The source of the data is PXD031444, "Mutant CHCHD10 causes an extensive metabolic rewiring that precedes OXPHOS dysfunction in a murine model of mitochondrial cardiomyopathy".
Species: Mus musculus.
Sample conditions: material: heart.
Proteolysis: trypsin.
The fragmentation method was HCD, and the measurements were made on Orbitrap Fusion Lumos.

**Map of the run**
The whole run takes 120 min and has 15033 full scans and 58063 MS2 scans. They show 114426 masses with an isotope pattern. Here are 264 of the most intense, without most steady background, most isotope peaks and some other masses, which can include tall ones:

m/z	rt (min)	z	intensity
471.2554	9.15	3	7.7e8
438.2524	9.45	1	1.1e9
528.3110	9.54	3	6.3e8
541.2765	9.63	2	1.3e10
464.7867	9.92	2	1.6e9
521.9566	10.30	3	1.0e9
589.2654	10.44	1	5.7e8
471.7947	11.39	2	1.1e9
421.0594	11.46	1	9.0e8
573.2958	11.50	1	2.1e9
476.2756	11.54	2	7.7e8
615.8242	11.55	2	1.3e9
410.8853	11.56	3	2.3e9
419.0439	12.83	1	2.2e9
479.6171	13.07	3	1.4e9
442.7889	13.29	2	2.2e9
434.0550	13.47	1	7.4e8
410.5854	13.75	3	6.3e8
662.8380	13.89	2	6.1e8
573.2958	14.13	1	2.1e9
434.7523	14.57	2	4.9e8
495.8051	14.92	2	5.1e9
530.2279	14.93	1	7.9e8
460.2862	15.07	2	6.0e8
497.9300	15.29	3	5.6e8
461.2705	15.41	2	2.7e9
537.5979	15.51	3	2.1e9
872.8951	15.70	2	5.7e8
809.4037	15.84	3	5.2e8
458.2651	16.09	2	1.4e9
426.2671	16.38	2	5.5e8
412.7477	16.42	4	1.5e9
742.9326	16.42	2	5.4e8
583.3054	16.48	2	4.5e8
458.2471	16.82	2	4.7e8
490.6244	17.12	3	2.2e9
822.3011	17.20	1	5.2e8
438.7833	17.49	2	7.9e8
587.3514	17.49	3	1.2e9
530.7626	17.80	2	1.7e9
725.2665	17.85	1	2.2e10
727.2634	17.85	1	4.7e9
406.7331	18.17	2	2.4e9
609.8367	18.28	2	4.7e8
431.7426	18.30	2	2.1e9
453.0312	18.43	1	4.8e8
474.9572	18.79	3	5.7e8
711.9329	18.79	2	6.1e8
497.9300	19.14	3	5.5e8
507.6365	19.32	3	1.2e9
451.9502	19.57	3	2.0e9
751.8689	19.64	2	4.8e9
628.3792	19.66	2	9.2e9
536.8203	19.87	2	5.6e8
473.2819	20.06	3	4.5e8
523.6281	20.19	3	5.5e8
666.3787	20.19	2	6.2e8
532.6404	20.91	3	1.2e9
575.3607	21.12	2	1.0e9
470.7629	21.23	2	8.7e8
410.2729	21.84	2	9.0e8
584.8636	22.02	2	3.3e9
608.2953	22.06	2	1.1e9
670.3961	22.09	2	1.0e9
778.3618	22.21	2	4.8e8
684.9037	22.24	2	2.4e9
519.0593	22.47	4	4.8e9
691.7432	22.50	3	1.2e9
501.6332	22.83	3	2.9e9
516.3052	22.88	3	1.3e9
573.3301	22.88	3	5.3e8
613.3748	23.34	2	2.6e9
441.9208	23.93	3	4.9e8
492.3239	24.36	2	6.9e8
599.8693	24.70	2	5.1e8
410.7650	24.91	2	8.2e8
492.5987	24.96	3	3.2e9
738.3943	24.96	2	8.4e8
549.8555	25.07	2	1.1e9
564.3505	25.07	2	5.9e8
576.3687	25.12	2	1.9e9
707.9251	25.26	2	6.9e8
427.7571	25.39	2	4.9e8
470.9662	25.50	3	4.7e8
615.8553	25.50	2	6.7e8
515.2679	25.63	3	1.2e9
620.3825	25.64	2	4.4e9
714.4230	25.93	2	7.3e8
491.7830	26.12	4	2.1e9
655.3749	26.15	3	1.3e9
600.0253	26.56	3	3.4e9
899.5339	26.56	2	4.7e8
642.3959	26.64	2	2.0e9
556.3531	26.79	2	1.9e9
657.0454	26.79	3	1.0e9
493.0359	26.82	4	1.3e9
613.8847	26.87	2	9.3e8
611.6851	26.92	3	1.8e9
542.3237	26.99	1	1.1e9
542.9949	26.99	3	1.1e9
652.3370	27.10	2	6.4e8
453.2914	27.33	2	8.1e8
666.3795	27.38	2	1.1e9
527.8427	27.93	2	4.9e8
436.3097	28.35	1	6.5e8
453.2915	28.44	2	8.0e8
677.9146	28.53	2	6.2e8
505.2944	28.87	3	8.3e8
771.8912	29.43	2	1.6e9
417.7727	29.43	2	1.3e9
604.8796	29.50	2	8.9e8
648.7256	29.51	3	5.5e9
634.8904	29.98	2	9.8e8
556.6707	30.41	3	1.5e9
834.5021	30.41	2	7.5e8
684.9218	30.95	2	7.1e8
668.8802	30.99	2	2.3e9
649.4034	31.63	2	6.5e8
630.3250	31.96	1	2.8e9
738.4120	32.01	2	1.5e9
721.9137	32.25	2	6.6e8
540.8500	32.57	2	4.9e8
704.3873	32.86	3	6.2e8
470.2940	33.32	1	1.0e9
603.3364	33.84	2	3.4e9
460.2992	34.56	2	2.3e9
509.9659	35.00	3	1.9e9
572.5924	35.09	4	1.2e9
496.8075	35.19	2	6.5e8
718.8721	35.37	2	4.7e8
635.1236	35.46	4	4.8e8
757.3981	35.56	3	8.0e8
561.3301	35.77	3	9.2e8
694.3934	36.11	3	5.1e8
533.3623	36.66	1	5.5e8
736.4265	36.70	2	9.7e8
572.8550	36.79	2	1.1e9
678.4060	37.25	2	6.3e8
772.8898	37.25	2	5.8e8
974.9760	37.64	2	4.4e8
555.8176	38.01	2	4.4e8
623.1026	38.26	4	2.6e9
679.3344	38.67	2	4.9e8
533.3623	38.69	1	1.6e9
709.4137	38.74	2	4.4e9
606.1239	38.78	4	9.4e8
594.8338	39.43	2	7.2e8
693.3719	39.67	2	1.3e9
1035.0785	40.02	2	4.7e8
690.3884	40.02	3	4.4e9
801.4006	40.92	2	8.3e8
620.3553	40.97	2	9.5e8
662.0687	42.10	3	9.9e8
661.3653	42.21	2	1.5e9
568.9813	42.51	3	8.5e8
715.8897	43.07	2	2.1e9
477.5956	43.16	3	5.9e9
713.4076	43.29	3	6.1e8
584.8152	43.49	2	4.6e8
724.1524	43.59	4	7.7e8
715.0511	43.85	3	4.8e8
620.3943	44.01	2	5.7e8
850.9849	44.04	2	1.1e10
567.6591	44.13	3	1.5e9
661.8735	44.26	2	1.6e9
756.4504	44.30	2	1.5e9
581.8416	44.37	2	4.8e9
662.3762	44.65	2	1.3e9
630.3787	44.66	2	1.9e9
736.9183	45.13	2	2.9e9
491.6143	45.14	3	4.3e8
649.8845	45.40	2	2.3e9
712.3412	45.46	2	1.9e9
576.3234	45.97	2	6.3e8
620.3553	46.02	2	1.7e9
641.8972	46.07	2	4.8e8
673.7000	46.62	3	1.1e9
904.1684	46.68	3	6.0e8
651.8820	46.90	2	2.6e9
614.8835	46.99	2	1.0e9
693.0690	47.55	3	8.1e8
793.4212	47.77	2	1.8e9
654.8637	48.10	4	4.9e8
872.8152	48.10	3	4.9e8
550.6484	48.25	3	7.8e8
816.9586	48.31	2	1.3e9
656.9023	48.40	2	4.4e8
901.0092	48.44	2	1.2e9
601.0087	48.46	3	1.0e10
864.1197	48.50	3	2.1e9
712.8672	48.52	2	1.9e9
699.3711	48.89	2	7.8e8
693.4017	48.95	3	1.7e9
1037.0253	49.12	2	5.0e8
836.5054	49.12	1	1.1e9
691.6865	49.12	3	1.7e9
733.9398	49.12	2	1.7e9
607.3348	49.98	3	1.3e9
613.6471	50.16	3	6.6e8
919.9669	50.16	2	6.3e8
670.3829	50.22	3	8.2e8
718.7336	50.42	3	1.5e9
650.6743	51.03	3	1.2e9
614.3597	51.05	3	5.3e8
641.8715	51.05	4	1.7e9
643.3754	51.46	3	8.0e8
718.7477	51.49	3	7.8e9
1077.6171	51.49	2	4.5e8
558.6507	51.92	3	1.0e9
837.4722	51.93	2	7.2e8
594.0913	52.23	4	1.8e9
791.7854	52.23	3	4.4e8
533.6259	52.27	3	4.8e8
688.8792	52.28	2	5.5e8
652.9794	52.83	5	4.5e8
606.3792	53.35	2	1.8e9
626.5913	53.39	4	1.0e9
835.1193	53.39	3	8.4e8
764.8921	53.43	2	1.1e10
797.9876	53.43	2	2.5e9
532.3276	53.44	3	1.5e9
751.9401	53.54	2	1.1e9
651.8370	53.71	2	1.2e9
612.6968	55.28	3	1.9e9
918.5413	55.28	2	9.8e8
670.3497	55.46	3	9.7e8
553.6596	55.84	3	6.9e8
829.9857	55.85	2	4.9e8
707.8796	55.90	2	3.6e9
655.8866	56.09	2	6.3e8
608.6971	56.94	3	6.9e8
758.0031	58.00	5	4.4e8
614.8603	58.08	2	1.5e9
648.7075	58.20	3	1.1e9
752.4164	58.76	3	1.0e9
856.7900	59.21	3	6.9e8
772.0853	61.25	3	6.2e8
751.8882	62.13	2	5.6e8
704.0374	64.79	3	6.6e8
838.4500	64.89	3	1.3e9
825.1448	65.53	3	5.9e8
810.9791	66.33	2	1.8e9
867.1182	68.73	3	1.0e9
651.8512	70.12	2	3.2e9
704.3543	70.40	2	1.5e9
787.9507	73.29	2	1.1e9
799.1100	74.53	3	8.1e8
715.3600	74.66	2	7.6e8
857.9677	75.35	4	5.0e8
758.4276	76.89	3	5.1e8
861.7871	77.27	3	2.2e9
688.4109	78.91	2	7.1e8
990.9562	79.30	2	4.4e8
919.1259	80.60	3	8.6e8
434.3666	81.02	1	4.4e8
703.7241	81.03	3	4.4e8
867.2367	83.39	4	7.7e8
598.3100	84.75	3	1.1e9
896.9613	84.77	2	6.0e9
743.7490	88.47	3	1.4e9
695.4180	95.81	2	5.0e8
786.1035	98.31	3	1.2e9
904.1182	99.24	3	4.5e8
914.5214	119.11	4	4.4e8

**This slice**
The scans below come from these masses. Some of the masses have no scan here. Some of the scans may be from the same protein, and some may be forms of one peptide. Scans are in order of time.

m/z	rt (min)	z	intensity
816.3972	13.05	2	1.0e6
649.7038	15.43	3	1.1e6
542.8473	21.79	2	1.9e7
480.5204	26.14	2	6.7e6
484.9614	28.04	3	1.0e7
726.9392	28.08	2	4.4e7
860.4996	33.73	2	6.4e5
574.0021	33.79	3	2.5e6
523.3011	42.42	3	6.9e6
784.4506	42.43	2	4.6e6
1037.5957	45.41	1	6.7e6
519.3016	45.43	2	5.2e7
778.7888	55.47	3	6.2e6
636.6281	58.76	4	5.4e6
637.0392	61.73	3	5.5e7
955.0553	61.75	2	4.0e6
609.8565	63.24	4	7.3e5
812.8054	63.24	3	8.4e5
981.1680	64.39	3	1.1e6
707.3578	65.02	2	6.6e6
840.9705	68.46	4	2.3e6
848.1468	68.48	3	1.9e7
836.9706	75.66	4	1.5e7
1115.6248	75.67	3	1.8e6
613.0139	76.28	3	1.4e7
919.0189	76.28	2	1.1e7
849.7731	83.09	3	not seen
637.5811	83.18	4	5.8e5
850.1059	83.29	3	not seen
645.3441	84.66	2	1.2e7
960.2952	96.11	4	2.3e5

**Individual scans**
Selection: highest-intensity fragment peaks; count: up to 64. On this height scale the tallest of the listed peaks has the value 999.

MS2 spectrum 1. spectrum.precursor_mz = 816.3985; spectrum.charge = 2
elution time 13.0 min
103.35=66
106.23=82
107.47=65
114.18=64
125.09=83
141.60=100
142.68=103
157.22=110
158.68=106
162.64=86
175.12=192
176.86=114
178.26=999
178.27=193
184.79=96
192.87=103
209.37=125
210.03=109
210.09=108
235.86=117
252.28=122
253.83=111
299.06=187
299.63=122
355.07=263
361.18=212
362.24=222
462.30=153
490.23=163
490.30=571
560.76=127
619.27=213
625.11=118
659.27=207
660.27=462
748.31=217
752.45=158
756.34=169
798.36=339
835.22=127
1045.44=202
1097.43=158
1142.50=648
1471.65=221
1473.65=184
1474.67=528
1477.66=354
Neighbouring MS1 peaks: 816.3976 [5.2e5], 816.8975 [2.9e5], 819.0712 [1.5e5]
Fragment annotation: [(175.12, "y1 +R"), (361.18, "y3 +GE"), (490.23, "y4 +E"), (619.27, "y5 +E"), (748.31, "y6 +E"), (1045.44, "y9 +PAE"), (1142.50, "y10 +P"), (362.24, "b1 +[TMTpro]-G"), (490.30, "b2 +Q"), (462.30, "a2")]
Suggested sequence: [TMTpro]-GQPPAEEEEGER
Confidence: 0.99

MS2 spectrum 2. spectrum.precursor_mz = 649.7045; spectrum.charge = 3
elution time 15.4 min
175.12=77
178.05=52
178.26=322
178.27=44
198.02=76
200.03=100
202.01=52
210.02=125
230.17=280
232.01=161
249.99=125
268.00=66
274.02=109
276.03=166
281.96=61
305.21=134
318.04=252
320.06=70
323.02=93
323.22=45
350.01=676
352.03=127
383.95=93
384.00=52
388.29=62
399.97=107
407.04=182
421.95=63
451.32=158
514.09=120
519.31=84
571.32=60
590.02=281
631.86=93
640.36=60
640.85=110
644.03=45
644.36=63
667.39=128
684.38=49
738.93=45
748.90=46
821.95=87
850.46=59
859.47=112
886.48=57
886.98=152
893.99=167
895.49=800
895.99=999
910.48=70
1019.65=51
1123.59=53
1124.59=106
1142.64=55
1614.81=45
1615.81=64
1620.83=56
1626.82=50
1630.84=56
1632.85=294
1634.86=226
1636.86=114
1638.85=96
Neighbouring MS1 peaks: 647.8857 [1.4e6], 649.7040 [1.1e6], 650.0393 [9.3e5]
Fragment annotation: [(451.32, "y1 +K[TMTpro]"), (667.39, "y3 +SE"), (910.48, "y5 +NE"), (519.31, "b4(2+)"), (640.85, "b6(2+) +NE"), (684.38, "b7(2+) +S"), (748.90, "b8(2+) +E"), (631.86, "b6-18(2+)"), (644.03, "p-17(3+)"), (305.21, "tag ion"), (644.36, "p-17(3+) M+1")]
Suggested sequence: [TMTpro]-GK[TMTpro]NENESEK[TMTpro]
Confidence: 0.90

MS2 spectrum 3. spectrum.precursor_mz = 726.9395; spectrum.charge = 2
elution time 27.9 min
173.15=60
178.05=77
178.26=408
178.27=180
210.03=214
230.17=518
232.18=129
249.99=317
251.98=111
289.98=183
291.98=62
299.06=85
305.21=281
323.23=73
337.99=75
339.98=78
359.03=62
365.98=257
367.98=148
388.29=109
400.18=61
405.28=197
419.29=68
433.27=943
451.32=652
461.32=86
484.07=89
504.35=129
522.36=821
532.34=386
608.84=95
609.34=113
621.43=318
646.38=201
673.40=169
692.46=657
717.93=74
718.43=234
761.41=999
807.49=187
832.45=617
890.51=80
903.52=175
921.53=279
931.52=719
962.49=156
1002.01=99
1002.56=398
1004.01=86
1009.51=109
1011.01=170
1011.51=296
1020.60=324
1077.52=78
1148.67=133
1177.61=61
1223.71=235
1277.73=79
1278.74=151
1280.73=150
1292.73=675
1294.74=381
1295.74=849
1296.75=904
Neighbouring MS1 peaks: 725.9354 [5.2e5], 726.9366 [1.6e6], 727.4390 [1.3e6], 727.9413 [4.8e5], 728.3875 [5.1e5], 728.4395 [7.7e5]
Fragment annotation: [(451.32, "y1 +K[TMTpro]"), (522.36, "y2 +A"), (621.43, "y3 +V"), (692.46, "y4 +A"), (807.49, "y5 +D"), (921.53, "y6 +N"), (1020.60, "y7 +V"), (433.27, "b1 +[TMTpro]-Q"), (532.34, "b2 +V"), (646.38, "b3 +N"), (761.41, "b4 +D"), (832.45, "b5 +A"), (931.52, "b6 +V"), (1002.56, "b7 +A"), (903.52, "y6-18"), (405.28, "a1"), (504.35, "a2"), (717.93, "p-18(2+)"), (718.43, "p-17(2+)"), (400.18, "internal VNDA"), (305.21, "tag ion")]
Suggested sequence: [TMTpro]-QVNDAVAK[TMTpro]
Confidence: 0.99

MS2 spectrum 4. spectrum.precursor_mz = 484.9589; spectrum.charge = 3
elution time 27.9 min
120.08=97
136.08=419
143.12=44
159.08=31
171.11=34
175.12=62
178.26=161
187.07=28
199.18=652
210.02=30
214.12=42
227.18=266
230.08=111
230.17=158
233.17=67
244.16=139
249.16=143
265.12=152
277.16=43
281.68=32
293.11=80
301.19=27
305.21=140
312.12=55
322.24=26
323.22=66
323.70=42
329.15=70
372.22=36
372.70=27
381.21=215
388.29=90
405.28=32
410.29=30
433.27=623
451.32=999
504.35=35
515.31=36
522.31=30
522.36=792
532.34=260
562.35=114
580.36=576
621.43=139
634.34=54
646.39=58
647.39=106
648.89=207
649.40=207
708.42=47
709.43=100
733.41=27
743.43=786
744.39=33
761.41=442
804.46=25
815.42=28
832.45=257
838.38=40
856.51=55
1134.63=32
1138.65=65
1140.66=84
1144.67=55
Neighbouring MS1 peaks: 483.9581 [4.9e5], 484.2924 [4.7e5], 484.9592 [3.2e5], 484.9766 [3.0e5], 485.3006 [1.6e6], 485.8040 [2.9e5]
Same neutral mass as scan 3, at another charge and at about the same time. The peaks in common include that scan's b1, b2, b3, b4, b5, y1, y2 and y3.
Fragment annotation: [(451.32, "y1 +K[TMTpro]"), (522.36, "y2 +A"), (621.43, "y3 +V"), (433.27, "b1 +[TMTpro]-Q"), (532.34, "b2 +V"), (646.39, "b3 +N"), (761.41, "b4 +D"), (832.45, "b5 +A"), (515.31, "b2-17"), (744.39, "b4-17"), (815.42, "b5-17"), (405.28, "a1"), (504.35, "a2"), (804.46, "a5"), (329.15, "internal VND"), (305.21, "tag ion")]
Suggested sequence: [TMTpro]-QVNDAVAK[TMTpro]
Confidence: 0.99

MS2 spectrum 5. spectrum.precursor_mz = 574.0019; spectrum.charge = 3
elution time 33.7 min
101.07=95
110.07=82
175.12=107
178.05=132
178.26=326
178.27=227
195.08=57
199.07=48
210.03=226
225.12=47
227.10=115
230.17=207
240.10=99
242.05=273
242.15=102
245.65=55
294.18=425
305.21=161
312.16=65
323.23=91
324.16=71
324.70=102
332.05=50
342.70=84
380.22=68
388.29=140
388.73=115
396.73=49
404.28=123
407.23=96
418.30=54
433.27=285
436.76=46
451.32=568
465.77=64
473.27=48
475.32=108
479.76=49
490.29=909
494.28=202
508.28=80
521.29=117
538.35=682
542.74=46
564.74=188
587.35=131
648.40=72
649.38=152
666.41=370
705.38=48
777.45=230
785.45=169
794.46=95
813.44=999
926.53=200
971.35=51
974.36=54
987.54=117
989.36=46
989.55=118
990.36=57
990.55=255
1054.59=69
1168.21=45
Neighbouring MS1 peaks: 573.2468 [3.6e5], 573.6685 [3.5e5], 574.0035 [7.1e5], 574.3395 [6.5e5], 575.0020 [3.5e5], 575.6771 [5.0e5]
Fragment annotation: [(451.32, "y1 +K[TMTpro]"), (538.35, "y2 +S"), (666.41, "y3 +Q"), (794.46, "y4 +Q"), (433.27, "b1 +[TMTpro]-Q"), (490.29, "b2 +G"), (587.35, "b3 +P"), (813.44, "b5 +PE"), (926.53, "b6 +L"), (1054.59, "b7 +Q"), (648.40, "y3-18"), (649.38, "y3-17"), (324.70, "y3-18(2+)"), (777.45, "y4-17"), (388.73, "y4-18(2+)"), (473.27, "b2-17"), (785.45, "a5"), (227.10, "internal PE"), (242.15, "internal LQ"), (324.16, "internal PPE"), (101.07, "imm. Q"), (305.21, "tag ion")]
Suggested sequence: [TMTpro]-QGPPELQQSK[TMTpro]
Confidence: 0.99

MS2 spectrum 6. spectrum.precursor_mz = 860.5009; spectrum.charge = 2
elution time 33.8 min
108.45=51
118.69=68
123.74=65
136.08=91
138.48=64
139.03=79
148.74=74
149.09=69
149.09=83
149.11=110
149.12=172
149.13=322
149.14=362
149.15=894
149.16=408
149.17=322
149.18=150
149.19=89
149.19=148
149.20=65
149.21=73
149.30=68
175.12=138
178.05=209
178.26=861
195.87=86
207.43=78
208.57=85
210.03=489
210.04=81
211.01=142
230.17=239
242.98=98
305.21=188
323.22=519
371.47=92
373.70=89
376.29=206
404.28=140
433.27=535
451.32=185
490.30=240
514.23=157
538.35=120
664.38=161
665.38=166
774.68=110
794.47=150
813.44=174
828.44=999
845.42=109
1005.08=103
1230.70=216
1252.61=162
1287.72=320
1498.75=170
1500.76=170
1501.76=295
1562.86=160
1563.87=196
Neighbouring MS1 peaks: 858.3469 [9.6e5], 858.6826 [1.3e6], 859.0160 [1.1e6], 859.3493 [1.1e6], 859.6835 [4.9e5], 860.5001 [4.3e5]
The same neutral mass as scan 5, in a different charge state and at about the same time. The peaks in common include scan 5's b1, b2, b5, y1, y2 and y4.
Fragment annotation: [(451.32, "y1 +K[TMTpro]"), (538.35, "y2 +S"), (794.47, "y4 +QQ"), (1230.70, "y8"), (1287.72, "y9 +G"), (433.27, "b1 +[TMTpro]-Q"), (490.30, "b2 +G"), (813.44, "b5 +PPE"), (305.21, "tag ion")]
Suggested sequence: [TMTpro]-QGPPELQQSK[TMTpro]
Confidence: 0.99

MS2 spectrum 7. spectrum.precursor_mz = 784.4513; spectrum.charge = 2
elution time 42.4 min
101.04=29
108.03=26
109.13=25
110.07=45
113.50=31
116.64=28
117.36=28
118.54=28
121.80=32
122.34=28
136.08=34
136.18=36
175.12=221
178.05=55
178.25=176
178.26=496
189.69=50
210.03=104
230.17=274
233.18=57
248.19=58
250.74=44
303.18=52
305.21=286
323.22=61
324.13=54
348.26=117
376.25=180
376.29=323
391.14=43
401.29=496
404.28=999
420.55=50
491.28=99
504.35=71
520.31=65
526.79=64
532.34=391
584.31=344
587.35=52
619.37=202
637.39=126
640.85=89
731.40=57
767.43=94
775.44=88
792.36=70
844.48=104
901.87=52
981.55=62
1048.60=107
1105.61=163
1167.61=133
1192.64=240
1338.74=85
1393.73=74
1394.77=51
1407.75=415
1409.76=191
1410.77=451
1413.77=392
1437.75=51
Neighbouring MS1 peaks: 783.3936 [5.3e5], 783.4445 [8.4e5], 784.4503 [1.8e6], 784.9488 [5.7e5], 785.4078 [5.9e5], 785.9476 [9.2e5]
Fragment annotation: [(175.12, "y1 +R"), (401.29, "y3 +LL"), (587.35, "y5 +AD"), (1048.60, "y10"), (1105.61, "y11 +G"), (1192.64, "y12 +S"), (376.25, "b1 +[TMTpro]-A"), (520.31, "b3 +SG"), (731.40, "b6 +PGG"), (844.48, "b7 +L"), (981.55, "b8 +H"), (491.28, "b8(2+)"), (526.79, "b9(2+) +A"), (1167.61, "b10 +D"), (584.31, "b10(2+)"), (640.85, "b11(2+) +L"), (348.26, "a1"), (775.44, "p-18(2+)"), (324.13, "internal HAD"), (110.07, "imm. H"), (305.21, "tag ion")]
Suggested sequence: [TMTpro]-ASGPGGLHADLLR
Confidence: 0.99

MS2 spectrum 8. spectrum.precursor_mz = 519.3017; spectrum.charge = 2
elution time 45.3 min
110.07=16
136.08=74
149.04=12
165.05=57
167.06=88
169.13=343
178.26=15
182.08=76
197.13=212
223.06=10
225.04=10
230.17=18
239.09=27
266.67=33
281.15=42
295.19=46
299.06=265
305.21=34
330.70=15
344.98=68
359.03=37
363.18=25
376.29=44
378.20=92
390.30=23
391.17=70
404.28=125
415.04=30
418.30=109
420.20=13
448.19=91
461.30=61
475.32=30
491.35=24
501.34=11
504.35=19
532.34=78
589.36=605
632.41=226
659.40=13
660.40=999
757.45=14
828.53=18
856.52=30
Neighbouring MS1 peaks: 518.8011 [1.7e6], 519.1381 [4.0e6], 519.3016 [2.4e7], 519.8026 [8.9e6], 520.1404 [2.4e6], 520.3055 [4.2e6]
Fragment annotation: [(182.08, "y1 +Y"), (281.15, "y2 +V"), (378.20, "y3 +P"), (404.28, "b1 +[TMTpro]-V"), (461.30, "b2 +G"), (532.34, "b3 +A"), (589.36, "b4 +G"), (660.40, "b5 +A"), (757.45, "b6 +P"), (856.52, "b7 +V"), (376.29, "a1"), (504.35, "a3"), (632.41, "a5"), (828.53, "a7"), (169.13, "internal PV-28"), (197.13, "internal PV"), (136.08, "imm. Y"), (305.21, "tag ion")]
Suggested sequence: [TMTpro]-VGAGAPVY
Confidence: 0.99

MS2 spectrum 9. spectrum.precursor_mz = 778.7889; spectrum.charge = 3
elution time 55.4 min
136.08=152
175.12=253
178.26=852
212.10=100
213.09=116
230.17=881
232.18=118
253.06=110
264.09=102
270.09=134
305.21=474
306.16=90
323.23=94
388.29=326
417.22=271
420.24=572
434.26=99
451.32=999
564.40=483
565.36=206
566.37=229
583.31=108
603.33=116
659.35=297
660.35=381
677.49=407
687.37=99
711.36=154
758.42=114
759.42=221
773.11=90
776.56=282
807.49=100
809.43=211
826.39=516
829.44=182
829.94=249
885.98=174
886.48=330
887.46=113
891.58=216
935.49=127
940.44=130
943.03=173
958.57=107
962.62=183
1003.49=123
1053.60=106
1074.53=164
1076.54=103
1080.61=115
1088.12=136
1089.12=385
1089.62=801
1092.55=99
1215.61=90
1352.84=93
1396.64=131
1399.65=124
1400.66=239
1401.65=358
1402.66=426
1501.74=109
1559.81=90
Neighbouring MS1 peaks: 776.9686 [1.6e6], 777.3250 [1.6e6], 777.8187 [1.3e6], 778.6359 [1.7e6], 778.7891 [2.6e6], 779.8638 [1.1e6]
Fragment annotation: [(451.32, "y1 +K[TMTpro]"), (564.40, "y2 +L"), (677.49, "y3 +I"), (776.56, "y4 +V"), (891.58, "y5 +D"), (962.62, "y6 +A"), (420.24, "b1 +[TMTpro]-D"), (583.31, "b2 +Y"), (711.36, "b3 +Q"), (826.39, "b4 +D"), (940.44, "b5 +N"), (829.44, "b9(2+)"), (885.98, "b10(2+) +I"), (773.11, "p-17(3+)"), (136.08, "imm. Y"), (305.21, "tag ion"), (829.94, "b9(2+) M+1"), (886.48, "b10(2+) M+1")]
Suggested sequence: [TMTpro]-DYQDNK[TMTpro]ADVILK[TMTpro]
Confidence: 0.99

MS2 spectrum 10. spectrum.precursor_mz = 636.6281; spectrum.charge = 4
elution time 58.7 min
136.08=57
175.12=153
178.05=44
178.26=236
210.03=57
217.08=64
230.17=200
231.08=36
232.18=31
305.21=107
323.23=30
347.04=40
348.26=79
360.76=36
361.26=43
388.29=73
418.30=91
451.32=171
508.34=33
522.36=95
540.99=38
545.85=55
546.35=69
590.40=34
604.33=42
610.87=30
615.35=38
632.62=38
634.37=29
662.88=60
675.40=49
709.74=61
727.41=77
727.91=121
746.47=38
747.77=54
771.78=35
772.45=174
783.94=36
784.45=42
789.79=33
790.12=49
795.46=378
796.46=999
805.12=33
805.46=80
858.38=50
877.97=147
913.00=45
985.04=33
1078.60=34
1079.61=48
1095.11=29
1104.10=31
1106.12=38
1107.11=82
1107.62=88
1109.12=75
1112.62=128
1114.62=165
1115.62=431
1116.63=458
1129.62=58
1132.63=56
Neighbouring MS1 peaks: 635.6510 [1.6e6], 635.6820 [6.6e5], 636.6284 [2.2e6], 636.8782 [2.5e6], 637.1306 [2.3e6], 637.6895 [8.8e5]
Fragment annotation: [(175.12, "y1 +R"), (360.76, "y3(2+) +LK[TMTpro]"), (545.85, "y6(2+) +IQE"), (418.30, "b1 +[TMTpro]-L"), (634.37, "b3 +SE"), (662.88, "b6(2+) +K[TMTpro]EE"), (727.41, "b7(2+) +E"), (783.94, "b8(2+) +I"), (590.40, "y2-17"), (305.21, "tag ion"), (546.35, "y6(2+) M+1"), (727.91, "b7(2+) M+1"), (784.45, "b8(2+) M+1")]
Suggested sequence: [TMTpro]-LSEK[TMTpro]EEEIQELK[TMTpro]R
Confidence: 0.90

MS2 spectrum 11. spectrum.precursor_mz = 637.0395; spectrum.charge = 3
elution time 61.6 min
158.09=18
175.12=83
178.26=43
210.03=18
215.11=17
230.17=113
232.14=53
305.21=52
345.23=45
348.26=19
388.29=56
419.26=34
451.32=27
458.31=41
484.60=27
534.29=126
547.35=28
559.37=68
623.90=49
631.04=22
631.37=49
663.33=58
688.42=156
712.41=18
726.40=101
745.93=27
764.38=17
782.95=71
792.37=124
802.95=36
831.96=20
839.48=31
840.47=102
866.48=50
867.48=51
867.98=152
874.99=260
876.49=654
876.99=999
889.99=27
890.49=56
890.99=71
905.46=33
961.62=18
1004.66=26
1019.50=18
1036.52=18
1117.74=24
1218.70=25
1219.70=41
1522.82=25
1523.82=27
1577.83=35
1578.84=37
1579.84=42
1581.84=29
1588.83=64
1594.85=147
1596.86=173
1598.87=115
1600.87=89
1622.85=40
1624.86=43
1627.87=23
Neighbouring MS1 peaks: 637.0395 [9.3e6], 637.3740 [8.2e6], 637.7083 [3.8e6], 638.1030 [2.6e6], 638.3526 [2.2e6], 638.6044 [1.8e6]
Fragment annotation: [(175.12, "y1 +R"), (232.14, "y2 +G"), (345.23, "y3 +L"), (458.31, "y4 +L"), (1004.66, "y6 +NK[TMTpro]"), (1117.74, "y7 +L"), (559.37, "y7(2+)"), (623.90, "y8(2+) +E"), (688.42, "y9(2+) +E"), (745.93, "y10(2+) +D"), (419.26, "b1 +[TMTpro]-N"), (534.29, "b2 +D"), (663.33, "b3 +E"), (792.37, "b4 +E"), (905.46, "b5 +L"), (1019.50, "b6 +N"), (726.40, "b7(2+) +K[TMTpro]"), (782.95, "b8(2+) +L"), (839.48, "b9(2+) +L"), (158.09, "y1-17"), (215.11, "y2-17"), (764.38, "a4"), (631.04, "p-18(3+)"), (631.37, "p-17(3+)"), (305.21, "tag ion")]
Suggested sequence: [TMTpro]-NDEELNK[TMTpro]LLGR
Confidence: 0.99

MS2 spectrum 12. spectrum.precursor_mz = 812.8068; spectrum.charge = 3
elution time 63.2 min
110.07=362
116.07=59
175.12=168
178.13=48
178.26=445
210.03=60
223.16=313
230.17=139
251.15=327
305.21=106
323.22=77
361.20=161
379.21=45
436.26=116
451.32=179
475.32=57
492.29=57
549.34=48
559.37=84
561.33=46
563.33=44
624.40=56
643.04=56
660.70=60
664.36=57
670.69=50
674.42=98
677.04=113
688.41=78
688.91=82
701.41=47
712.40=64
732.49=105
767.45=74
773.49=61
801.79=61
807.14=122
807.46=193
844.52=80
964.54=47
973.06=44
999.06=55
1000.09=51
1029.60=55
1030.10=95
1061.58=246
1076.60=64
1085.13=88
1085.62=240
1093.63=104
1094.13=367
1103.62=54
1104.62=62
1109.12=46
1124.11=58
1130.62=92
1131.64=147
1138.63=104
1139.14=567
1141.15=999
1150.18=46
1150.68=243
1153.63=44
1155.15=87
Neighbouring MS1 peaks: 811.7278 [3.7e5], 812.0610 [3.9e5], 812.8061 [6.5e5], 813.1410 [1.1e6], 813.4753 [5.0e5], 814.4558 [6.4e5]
Compared with scan 11, the neutral mass is about 527.30 Da heavier. The peaks in common include scan 11's y1, y7(2+) and y9(2+). Shifted by that mass: scan 11's b2 to 1061.58 (b9 here).
Fragment annotation: [(175.12, "y1 +R"), (559.37, "y7(2+)"), (688.41, "y9(2+) +EE"), (973.06, "y14(2+)"), (1029.60, "y15(2+) +L"), (1093.63, "y16(2+) +Q"), (1150.18, "y17(2+) +L"), (251.15, "b2 +HL"), (379.21, "b3 +Q"), (492.29, "b4 +L"), (563.33, "b5 +A"), (1061.58, "b9"), (1131.64, "b17(2+)"), (964.54, "y14-17(2+)"), (1085.13, "y16-17(2+)"), (361.20, "b3-18"), (1094.13, "b16-18(2+)"), (223.16, "a2"), (110.07, "imm. H"), (305.21, "tag ion"), (688.91, "y9(2+) M+1"), (1030.10, "y15(2+) M+1")]
Suggested sequence: HLQLAIRNDEELNK[TMTpro]LLGR
Confidence: 0.90

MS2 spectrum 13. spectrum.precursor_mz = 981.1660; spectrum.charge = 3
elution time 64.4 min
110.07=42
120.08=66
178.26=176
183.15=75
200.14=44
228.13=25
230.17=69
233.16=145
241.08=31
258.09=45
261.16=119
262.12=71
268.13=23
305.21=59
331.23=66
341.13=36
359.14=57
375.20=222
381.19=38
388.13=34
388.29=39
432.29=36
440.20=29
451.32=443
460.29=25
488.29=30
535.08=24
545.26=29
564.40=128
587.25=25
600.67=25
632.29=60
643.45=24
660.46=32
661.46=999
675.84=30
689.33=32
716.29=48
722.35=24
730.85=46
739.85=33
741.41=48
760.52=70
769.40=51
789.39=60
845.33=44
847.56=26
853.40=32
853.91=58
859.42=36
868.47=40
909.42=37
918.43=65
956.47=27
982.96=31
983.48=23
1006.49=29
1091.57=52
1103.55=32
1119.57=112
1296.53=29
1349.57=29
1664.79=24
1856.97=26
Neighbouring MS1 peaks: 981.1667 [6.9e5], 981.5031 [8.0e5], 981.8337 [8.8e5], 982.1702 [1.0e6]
Fragment annotation: -
Suggested sequence: unknown

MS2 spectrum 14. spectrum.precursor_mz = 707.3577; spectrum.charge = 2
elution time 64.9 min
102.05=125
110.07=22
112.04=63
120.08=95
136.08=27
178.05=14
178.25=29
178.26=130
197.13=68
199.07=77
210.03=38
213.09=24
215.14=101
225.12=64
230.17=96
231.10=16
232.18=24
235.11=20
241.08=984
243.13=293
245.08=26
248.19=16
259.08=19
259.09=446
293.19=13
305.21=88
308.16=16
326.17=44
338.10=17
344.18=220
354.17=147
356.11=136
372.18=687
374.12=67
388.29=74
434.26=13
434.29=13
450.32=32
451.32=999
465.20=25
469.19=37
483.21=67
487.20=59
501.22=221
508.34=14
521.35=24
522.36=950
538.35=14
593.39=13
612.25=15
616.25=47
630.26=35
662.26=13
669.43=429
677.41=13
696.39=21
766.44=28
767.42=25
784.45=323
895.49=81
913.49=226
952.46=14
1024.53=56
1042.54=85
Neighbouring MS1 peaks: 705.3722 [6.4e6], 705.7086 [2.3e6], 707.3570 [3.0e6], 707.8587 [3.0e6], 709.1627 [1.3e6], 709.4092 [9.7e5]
Fragment annotation: [(451.32, "y1 +K[TMTpro]"), (522.36, "y2 +A"), (669.43, "y3 +F"), (784.45, "y4 +D"), (913.49, "y5 +E"), (1042.54, "y6 +E"), (259.09, "b2 +[Acetyl]-SE"), (372.18, "b3 +L"), (501.22, "b4 +E"), (630.26, "b5 +E"), (434.29, "y1-17"), (766.44, "y4-18"), (767.42, "y4-17"), (895.49, "y5-18"), (1024.53, "y6-18"), (241.08, "b2-18"), (354.17, "b3-18"), (483.21, "b4-18"), (612.25, "b5-18"), (102.05, "a1"), (231.10, "a2"), (344.18, "a3"), (215.14, "internal EL-28"), (225.12, "internal EL-18"), (243.13, "internal EL"), (245.08, "internal ED"), (356.11, "internal EED-18"), (374.12, "internal EED"), (487.20, "internal LEED"), (120.08, "imm. F"), (305.21, "tag ion")]
Suggested sequence: [Acetyl]-SELEEDFAK[TMTpro]
Confidence: 0.99

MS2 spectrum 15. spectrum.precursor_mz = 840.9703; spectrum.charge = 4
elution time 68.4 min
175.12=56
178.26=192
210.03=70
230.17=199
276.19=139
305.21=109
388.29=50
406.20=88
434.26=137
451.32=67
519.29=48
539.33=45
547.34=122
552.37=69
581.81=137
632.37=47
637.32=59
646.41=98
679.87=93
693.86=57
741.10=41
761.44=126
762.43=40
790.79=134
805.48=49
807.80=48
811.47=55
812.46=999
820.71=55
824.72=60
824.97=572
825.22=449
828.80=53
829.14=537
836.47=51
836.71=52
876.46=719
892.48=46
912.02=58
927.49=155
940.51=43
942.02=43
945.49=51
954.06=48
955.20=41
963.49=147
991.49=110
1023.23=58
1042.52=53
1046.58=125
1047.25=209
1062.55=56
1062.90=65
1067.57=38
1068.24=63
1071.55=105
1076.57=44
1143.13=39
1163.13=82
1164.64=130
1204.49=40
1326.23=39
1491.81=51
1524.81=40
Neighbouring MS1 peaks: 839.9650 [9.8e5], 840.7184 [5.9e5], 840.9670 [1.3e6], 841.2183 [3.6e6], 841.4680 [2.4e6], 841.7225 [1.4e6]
Fragment annotation: [(175.12, "y1 +R"), (406.20, "y4 +SSG"), (519.29, "y5 +L"), (632.37, "y6 +L"), (991.49, "y9 +DPM[Oxidation]"), (1143.13, "y15(2+)"), (762.43, "y15(3+)"), (434.26, "b1 +[TMTpro]-E"), (547.34, "b2 +L"), (646.41, "b3 +V"), (761.44, "b4 +D"), (876.46, "b5 +D"), (963.49, "b6 +S"), (1076.57, "b7 +I"), (912.02, "b11(2+)"), (790.79, "b13(3+) +K[TMTpro]D"), (829.14, "b14(3+) +D"), (812.46, "y8-64"), (927.49, "y9-64"), (1042.52, "y10-64"), (945.49, "b6-18"), (824.97, "p-64(4+)"), (836.47, "p-18(4+)"), (836.71, "p-17(4+)"), (305.21, "tag ion"), (825.22, "p-64(4+) M+1")]
Suggested sequence: [TMTpro]-ELVDDSITNVK[TMTpro]K[TMTpro]DDPM[Oxidation]LLSSGR
Confidence: 0.99

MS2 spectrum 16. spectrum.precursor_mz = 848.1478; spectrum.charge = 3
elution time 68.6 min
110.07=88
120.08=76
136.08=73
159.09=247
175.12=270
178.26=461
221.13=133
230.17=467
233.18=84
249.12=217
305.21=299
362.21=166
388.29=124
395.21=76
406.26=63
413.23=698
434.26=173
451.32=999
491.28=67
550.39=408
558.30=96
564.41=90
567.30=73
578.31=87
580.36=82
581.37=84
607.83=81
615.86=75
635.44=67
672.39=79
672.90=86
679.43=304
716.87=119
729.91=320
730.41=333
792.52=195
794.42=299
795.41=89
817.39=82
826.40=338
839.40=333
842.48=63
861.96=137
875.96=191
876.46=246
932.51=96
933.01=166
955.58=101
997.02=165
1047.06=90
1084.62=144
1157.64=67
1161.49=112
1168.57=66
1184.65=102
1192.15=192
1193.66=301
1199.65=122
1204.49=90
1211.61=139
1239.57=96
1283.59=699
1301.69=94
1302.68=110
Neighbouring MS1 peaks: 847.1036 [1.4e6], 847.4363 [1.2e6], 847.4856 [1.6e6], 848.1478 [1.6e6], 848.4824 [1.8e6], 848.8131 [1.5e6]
Fragment annotation: [(451.32, "y1 +K[TMTpro]"), (550.39, "y2 +V"), (679.43, "y3 +E"), (792.52, "y4 +L"), (955.58, "y5 +Y"), (1084.62, "y6 +E"), (1199.65, "y7 +D"), (434.26, "b1 +[TMTpro]-E"), (491.28, "b2 +G"), (578.31, "b3 +S"), (615.86, "b6(2+) +K[TMTpro]YG"), (672.39, "b7(2+) +I"), (729.91, "b8(2+) +D"), (794.42, "b9(2+) +E"), (875.96, "b10(2+) +Y"), (932.51, "b11(2+) +L"), (997.02, "b12(2+) +E"), (406.26, "a1"), (842.48, "p-17(3+)"), (136.08, "imm. Y"), (305.21, "tag ion"), (672.90, "b7(2+) M+1"), (730.41, "b8(2+) M+1"), (876.46, "b10(2+) M+1"), (933.01, "b11(2+) M+1")]
Suggested sequence: [TMTpro]-EGSK[TMTpro]YGIDEYLEVK[TMTpro]
Confidence: 0.99

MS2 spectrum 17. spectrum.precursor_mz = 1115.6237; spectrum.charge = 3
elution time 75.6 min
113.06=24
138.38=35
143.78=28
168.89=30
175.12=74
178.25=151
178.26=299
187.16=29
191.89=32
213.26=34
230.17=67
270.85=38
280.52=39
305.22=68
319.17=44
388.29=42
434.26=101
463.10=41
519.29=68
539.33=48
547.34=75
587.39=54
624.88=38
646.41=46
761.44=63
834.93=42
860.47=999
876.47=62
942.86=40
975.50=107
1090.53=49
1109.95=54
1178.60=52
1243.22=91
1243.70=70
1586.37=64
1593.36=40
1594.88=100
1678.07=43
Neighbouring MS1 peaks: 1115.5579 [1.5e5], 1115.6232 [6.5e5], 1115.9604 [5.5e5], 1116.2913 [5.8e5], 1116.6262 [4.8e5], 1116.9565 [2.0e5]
Relative to scan 15, the neutral mass is about 16.00 Da lighter. Shared peaks include scan 15's b1, b2, b3, b4, b5, y1 and y5. Moved by the same mass: that scan's y9 to 975.50.
Fragment annotation: [(175.12, "y1 +R"), (319.17, "y3 +SG"), (519.29, "y5 +LS"), (860.47, "y8 +PML"), (975.50, "y9 +D"), (1090.53, "y10 +D"), (434.26, "b1 +[TMTpro]-E"), (547.34, "b2 +L"), (646.41, "b3 +V"), (761.44, "b4 +D"), (876.47, "b5 +D"), (1243.22, "b14(2+)"), (1109.95, "p-17(3+)"), (305.22, "tag ion")]
Suggested sequence: [TMTpro]-ELVDDSITNVK[TMTpro]K[TMTpro]DDPMLLSSGR
Confidence: 0.99

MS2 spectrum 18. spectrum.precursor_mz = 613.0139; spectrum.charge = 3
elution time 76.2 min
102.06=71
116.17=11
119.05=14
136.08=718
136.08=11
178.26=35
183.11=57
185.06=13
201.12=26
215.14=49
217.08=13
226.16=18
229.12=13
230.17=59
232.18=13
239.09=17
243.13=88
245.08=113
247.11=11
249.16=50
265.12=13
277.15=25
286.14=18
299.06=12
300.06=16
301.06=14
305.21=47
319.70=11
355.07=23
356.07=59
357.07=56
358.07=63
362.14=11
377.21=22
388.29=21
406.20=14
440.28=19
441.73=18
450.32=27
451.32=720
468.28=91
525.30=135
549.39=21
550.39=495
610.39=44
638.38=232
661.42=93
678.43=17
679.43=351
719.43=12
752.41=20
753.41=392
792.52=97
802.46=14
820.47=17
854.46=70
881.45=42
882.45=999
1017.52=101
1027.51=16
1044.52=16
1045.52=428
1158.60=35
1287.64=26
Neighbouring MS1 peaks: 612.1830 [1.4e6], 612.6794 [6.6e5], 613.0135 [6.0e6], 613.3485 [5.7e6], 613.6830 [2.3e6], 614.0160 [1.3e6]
Relative to scan 16, this peptide measures about 705.40 Da lighter. Shared peaks include scan 16's y1, y2, y3 and y4.
Fragment annotation: [(451.32, "y1 +K[TMTpro]"), (226.16, "y1(2+)"), (550.39, "y2 +V"), (679.43, "y3 +E"), (792.52, "y4 +L"), (468.28, "b1 +[TMTpro]-Y"), (525.30, "b2 +G"), (638.38, "b3 +I"), (753.41, "b4 +D"), (882.45, "b5 +E"), (1045.52, "b6 +Y"), (1158.60, "b7 +L"), (1287.64, "b8 +E"), (661.42, "y3-18"), (1027.51, "b6-18"), (440.28, "a1"), (610.39, "a3"), (854.46, "a5"), (1017.52, "a6"), (201.12, "internal ID-28"), (215.14, "internal LE-28"), (217.08, "internal DE-28"), (229.12, "internal ID"), (243.13, "internal LE"), (245.08, "internal DE"), (249.16, "internal YL-28"), (277.15, "internal YL"), (286.14, "internal GID"), (406.20, "internal EYL"), (102.06, "imm. E"), (136.08, "imm. Y"), (305.21, "tag ion")]
Suggested sequence: [TMTpro]-YGIDEYLEVK[TMTpro]
Confidence: 0.99

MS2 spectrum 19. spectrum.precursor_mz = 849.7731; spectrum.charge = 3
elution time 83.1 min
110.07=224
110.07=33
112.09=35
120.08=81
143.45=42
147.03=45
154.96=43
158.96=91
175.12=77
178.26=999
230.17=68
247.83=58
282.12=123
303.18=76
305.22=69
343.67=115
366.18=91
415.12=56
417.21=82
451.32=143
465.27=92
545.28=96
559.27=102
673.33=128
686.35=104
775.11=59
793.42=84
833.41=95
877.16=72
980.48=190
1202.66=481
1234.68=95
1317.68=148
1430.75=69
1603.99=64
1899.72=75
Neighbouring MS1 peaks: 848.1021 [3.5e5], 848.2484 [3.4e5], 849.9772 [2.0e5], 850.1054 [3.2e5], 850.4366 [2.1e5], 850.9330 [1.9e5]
Fragment annotation: [(175.12, "y1 +R"), (303.18, "y2 +Q"), (1202.66, "y10"), (1317.68, "y11 +D"), (1430.75, "y12 +L"), (686.35, "b3 +[TMTpro]-EHD"), (343.67, "b3(2+)"), (833.41, "b4 +F"), (417.21, "b4(2+)"), (980.48, "b5 +F"), (559.27, "b6(2+) +H"), (673.33, "b8(2+) +LD"), (366.18, "internal HLD"), (110.07, "imm. H"), (112.09, "imm. R-17"), (120.08, "imm. F"), (305.22, "tag ion")]
Suggested sequence: [TMTpro]-EHDFFHLDPTNVVLFEQR
Confidence: 0.90

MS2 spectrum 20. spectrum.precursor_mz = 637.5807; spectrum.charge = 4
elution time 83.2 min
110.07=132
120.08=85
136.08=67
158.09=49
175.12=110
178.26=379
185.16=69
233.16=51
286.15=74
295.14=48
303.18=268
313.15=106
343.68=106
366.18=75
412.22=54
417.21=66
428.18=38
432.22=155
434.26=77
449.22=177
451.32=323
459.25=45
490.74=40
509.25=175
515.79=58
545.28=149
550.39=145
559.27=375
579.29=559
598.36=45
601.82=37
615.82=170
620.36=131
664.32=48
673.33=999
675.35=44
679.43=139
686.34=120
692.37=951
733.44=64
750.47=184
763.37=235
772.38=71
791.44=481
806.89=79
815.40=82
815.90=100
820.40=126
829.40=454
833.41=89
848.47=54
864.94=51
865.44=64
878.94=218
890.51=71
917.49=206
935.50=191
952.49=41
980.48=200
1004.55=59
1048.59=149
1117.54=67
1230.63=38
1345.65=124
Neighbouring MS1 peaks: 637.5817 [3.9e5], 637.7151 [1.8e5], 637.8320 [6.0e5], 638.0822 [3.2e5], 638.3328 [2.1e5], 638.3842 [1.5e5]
The same neutral mass as scan 19, in a different charge state and at about the same time. Shared peaks include scan 19's b3(2+), b4, b4(2+), b5, b6(2+), b8(2+), y1 and y2.
Fragment annotation: [(175.12, "y1 +R"), (303.18, "y2 +Q"), (432.22, "y3 +E"), (579.29, "y4 +F"), (692.37, "y5 +L"), (791.44, "y6 +V"), (890.51, "y7 +V"), (1004.55, "y8 +N"), (434.26, "b1 +[TMTpro]-E"), (686.34, "b3 +HD"), (343.68, "b3(2+)"), (833.41, "b4 +F"), (417.21, "b4(2+)"), (980.48, "b5 +F"), (490.74, "b5(2+)"), (1117.54, "b6 +H"), (559.27, "b6(2+)"), (1230.63, "b7 +L"), (615.82, "b7(2+)"), (1345.65, "b8 +D"), (673.33, "b8(2+)"), (449.22, "b8(3+)"), (772.38, "b10(2+) +PT"), (829.40, "b11(2+) +N"), (878.94, "b12(2+) +V"), (158.09, "y1-17"), (286.15, "y2-17"), (675.35, "y5-17"), (815.40, "b4-18"), (664.32, "b8-18(2+)"), (763.37, "b10-18(2+)"), (820.40, "b11-18(2+)"), (952.49, "a5"), (295.14, "internal PTN-18"), (313.15, "internal PTN"), (366.18, "internal HLD"), (412.22, "internal PTNV"), (428.18, "internal DPTN"), (110.07, "imm. H"), (120.08, "imm. F")]
Suggested sequence: [TMTpro]-EHDFFHLDPTNVVLFEQR
Confidence: 0.99

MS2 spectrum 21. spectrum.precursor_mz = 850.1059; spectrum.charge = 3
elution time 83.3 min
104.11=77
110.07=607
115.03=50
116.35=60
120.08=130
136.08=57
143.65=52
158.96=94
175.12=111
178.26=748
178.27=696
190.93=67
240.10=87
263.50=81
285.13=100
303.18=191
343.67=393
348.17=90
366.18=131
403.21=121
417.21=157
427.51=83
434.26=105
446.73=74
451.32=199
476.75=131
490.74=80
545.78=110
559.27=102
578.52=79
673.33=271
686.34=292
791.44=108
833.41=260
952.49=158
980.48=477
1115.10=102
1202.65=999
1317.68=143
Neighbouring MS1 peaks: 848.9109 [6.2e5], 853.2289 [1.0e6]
Fragment annotation: [(175.12, "y1 +R"), (303.18, "y2 +Q"), (791.44, "y6"), (1202.65, "y10"), (1317.68, "y11 +D"), (434.26, "b1 +[TMTpro]-E"), (686.34, "b3 +HD"), (343.67, "b3(2+)"), (833.41, "b4 +F"), (417.21, "b4(2+)"), (980.48, "b5 +F"), (490.74, "b5(2+)"), (559.27, "b6(2+) +H"), (673.33, "b8(2+) +LD"), (952.49, "a5"), (285.13, "internal FH"), (366.18, "internal HLD"), (110.07, "imm. H"), (120.08, "imm. F")]
Suggested sequence: [TMTpro]-EHDFFHLDPTNVVLFEQR via the M+1 peak
Confidence: 0.99

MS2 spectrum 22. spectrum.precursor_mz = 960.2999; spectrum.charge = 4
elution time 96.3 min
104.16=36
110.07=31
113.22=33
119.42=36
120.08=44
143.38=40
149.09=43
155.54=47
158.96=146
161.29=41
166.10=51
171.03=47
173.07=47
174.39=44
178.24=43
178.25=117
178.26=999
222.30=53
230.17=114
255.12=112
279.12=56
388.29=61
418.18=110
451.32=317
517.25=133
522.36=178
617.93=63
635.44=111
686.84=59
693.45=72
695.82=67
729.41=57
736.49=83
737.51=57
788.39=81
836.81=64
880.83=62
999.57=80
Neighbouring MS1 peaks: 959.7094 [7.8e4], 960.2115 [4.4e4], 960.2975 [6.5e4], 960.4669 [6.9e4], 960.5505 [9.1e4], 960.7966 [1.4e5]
Fragment annotation: -
Suggested sequence: no confident match

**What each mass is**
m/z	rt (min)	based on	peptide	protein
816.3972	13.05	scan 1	[TMTpro]-GQPPAEEEEGER	Zc3h4
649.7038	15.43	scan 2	[TMTpro]-GK[TMTpro]NENESEK[TMTpro]	Eif1ax (or a close relative)
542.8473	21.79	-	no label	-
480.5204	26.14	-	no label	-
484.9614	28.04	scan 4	[TMTpro]-QVNDAVAK[TMTpro]	Aldh5a1
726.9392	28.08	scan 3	[TMTpro]-QVNDAVAK[TMTpro]	Aldh5a1
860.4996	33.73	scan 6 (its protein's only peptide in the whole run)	[TMTpro]-QGPPELQQSK[TMTpro]	Emilin2 (rests on one peptide)
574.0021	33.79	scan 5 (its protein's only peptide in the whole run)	[TMTpro]-QGPPELQQSK[TMTpro]	Emilin2 (rests on one peptide)
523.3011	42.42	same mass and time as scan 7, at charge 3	[TMTpro]-ASGPGGLHADLLR	Aldh5a1
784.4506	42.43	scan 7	[TMTpro]-ASGPGGLHADLLR	Aldh5a1
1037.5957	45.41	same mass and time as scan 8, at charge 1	[TMTpro]-VGAGAPVY	H2ac4 (or a close relative)
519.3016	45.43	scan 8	[TMTpro]-VGAGAPVY	H2ac4 (or a close relative)
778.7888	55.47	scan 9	[TMTpro]-DYQDNK[TMTpro]ADVILK[TMTpro]	Eif1ax (or a close relative)
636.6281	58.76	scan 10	[TMTpro]-LSEK[TMTpro]EEEIQELK[TMTpro]R	Prkg1
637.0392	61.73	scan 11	[TMTpro]-NDEELNK[TMTpro]LLGR	H2ac4 (or a close relative)
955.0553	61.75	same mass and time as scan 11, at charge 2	[TMTpro]-NDEELNK[TMTpro]LLGR	H2ac4 (or a close relative)
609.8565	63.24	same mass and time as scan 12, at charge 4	HLQLAIRNDEELNK[TMTpro]LLGR	H2ac4 (or a close relative)
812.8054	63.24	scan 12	HLQLAIRNDEELNK[TMTpro]LLGR	H2ac4 (or a close relative)
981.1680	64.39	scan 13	no label	-
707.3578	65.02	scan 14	[Acetyl]-SELEEDFAK[TMTpro]	Prkg1
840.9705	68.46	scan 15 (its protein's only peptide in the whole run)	[TMTpro]-ELVDDSITNVK[TMTpro]K[TMTpro]DDPM[Oxidation]LLSSGR	Pcmt1 (rests on one peptide)
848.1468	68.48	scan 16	[TMTpro]-EGSK[TMTpro]YGIDEYLEVK[TMTpro]	Aldh5a1
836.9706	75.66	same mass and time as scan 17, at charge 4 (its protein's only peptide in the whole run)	[TMTpro]-ELVDDSITNVK[TMTpro]K[TMTpro]DDPMLLSSGR	Pcmt1 (rests on one peptide)
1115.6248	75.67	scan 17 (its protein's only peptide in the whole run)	[TMTpro]-ELVDDSITNVK[TMTpro]K[TMTpro]DDPMLLSSGR	Pcmt1 (rests on one peptide)
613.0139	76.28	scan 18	[TMTpro]-YGIDEYLEVK[TMTpro]	Aldh5a1
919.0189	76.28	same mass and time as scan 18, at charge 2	[TMTpro]-YGIDEYLEVK[TMTpro]	Aldh5a1
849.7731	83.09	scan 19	[TMTpro]-EHDFFHLDPTNVVLFEQR	Uap1l1
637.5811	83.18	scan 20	[TMTpro]-EHDFFHLDPTNVVLFEQR	Uap1l1
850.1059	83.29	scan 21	[TMTpro]-EHDFFHLDPTNVVLFEQR via the M+1 peak	Uap1l1
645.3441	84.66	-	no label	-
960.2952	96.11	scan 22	no label	-

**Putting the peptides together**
- Scans 2 and 9: 2 peptides of Eukaryotic translation initiation factor 1A, X-chromosomal (Eif1ax, Q8BMJ3). These scans cover residues 15-23 and 83-94 of its 144 residues. Each could also come from a close relative.
- Scans 3, 4, 7, 16 and 18: 4 peptides of Succinate-semialdehyde dehydrogenase, mitochondrial (Aldh5a1, Q8BWF0). These scans cover residues 36-48, 383-390 and 503-516 of its 523 residues.
- Scans 8, 11 and 12: 3 peptides of Histone H2A type 1-B (H2ac4, C0HKE1). These scans cover residues 44-51 and 83-100 of its 130 residues. Each could also come from a close relative.
- Scans 10 and 14: 2 peptides of cGMP-dependent protein kinase 1 (Prkg1, P0C605). These scans cover residues 2-10 and 26-38 of its 671 residues.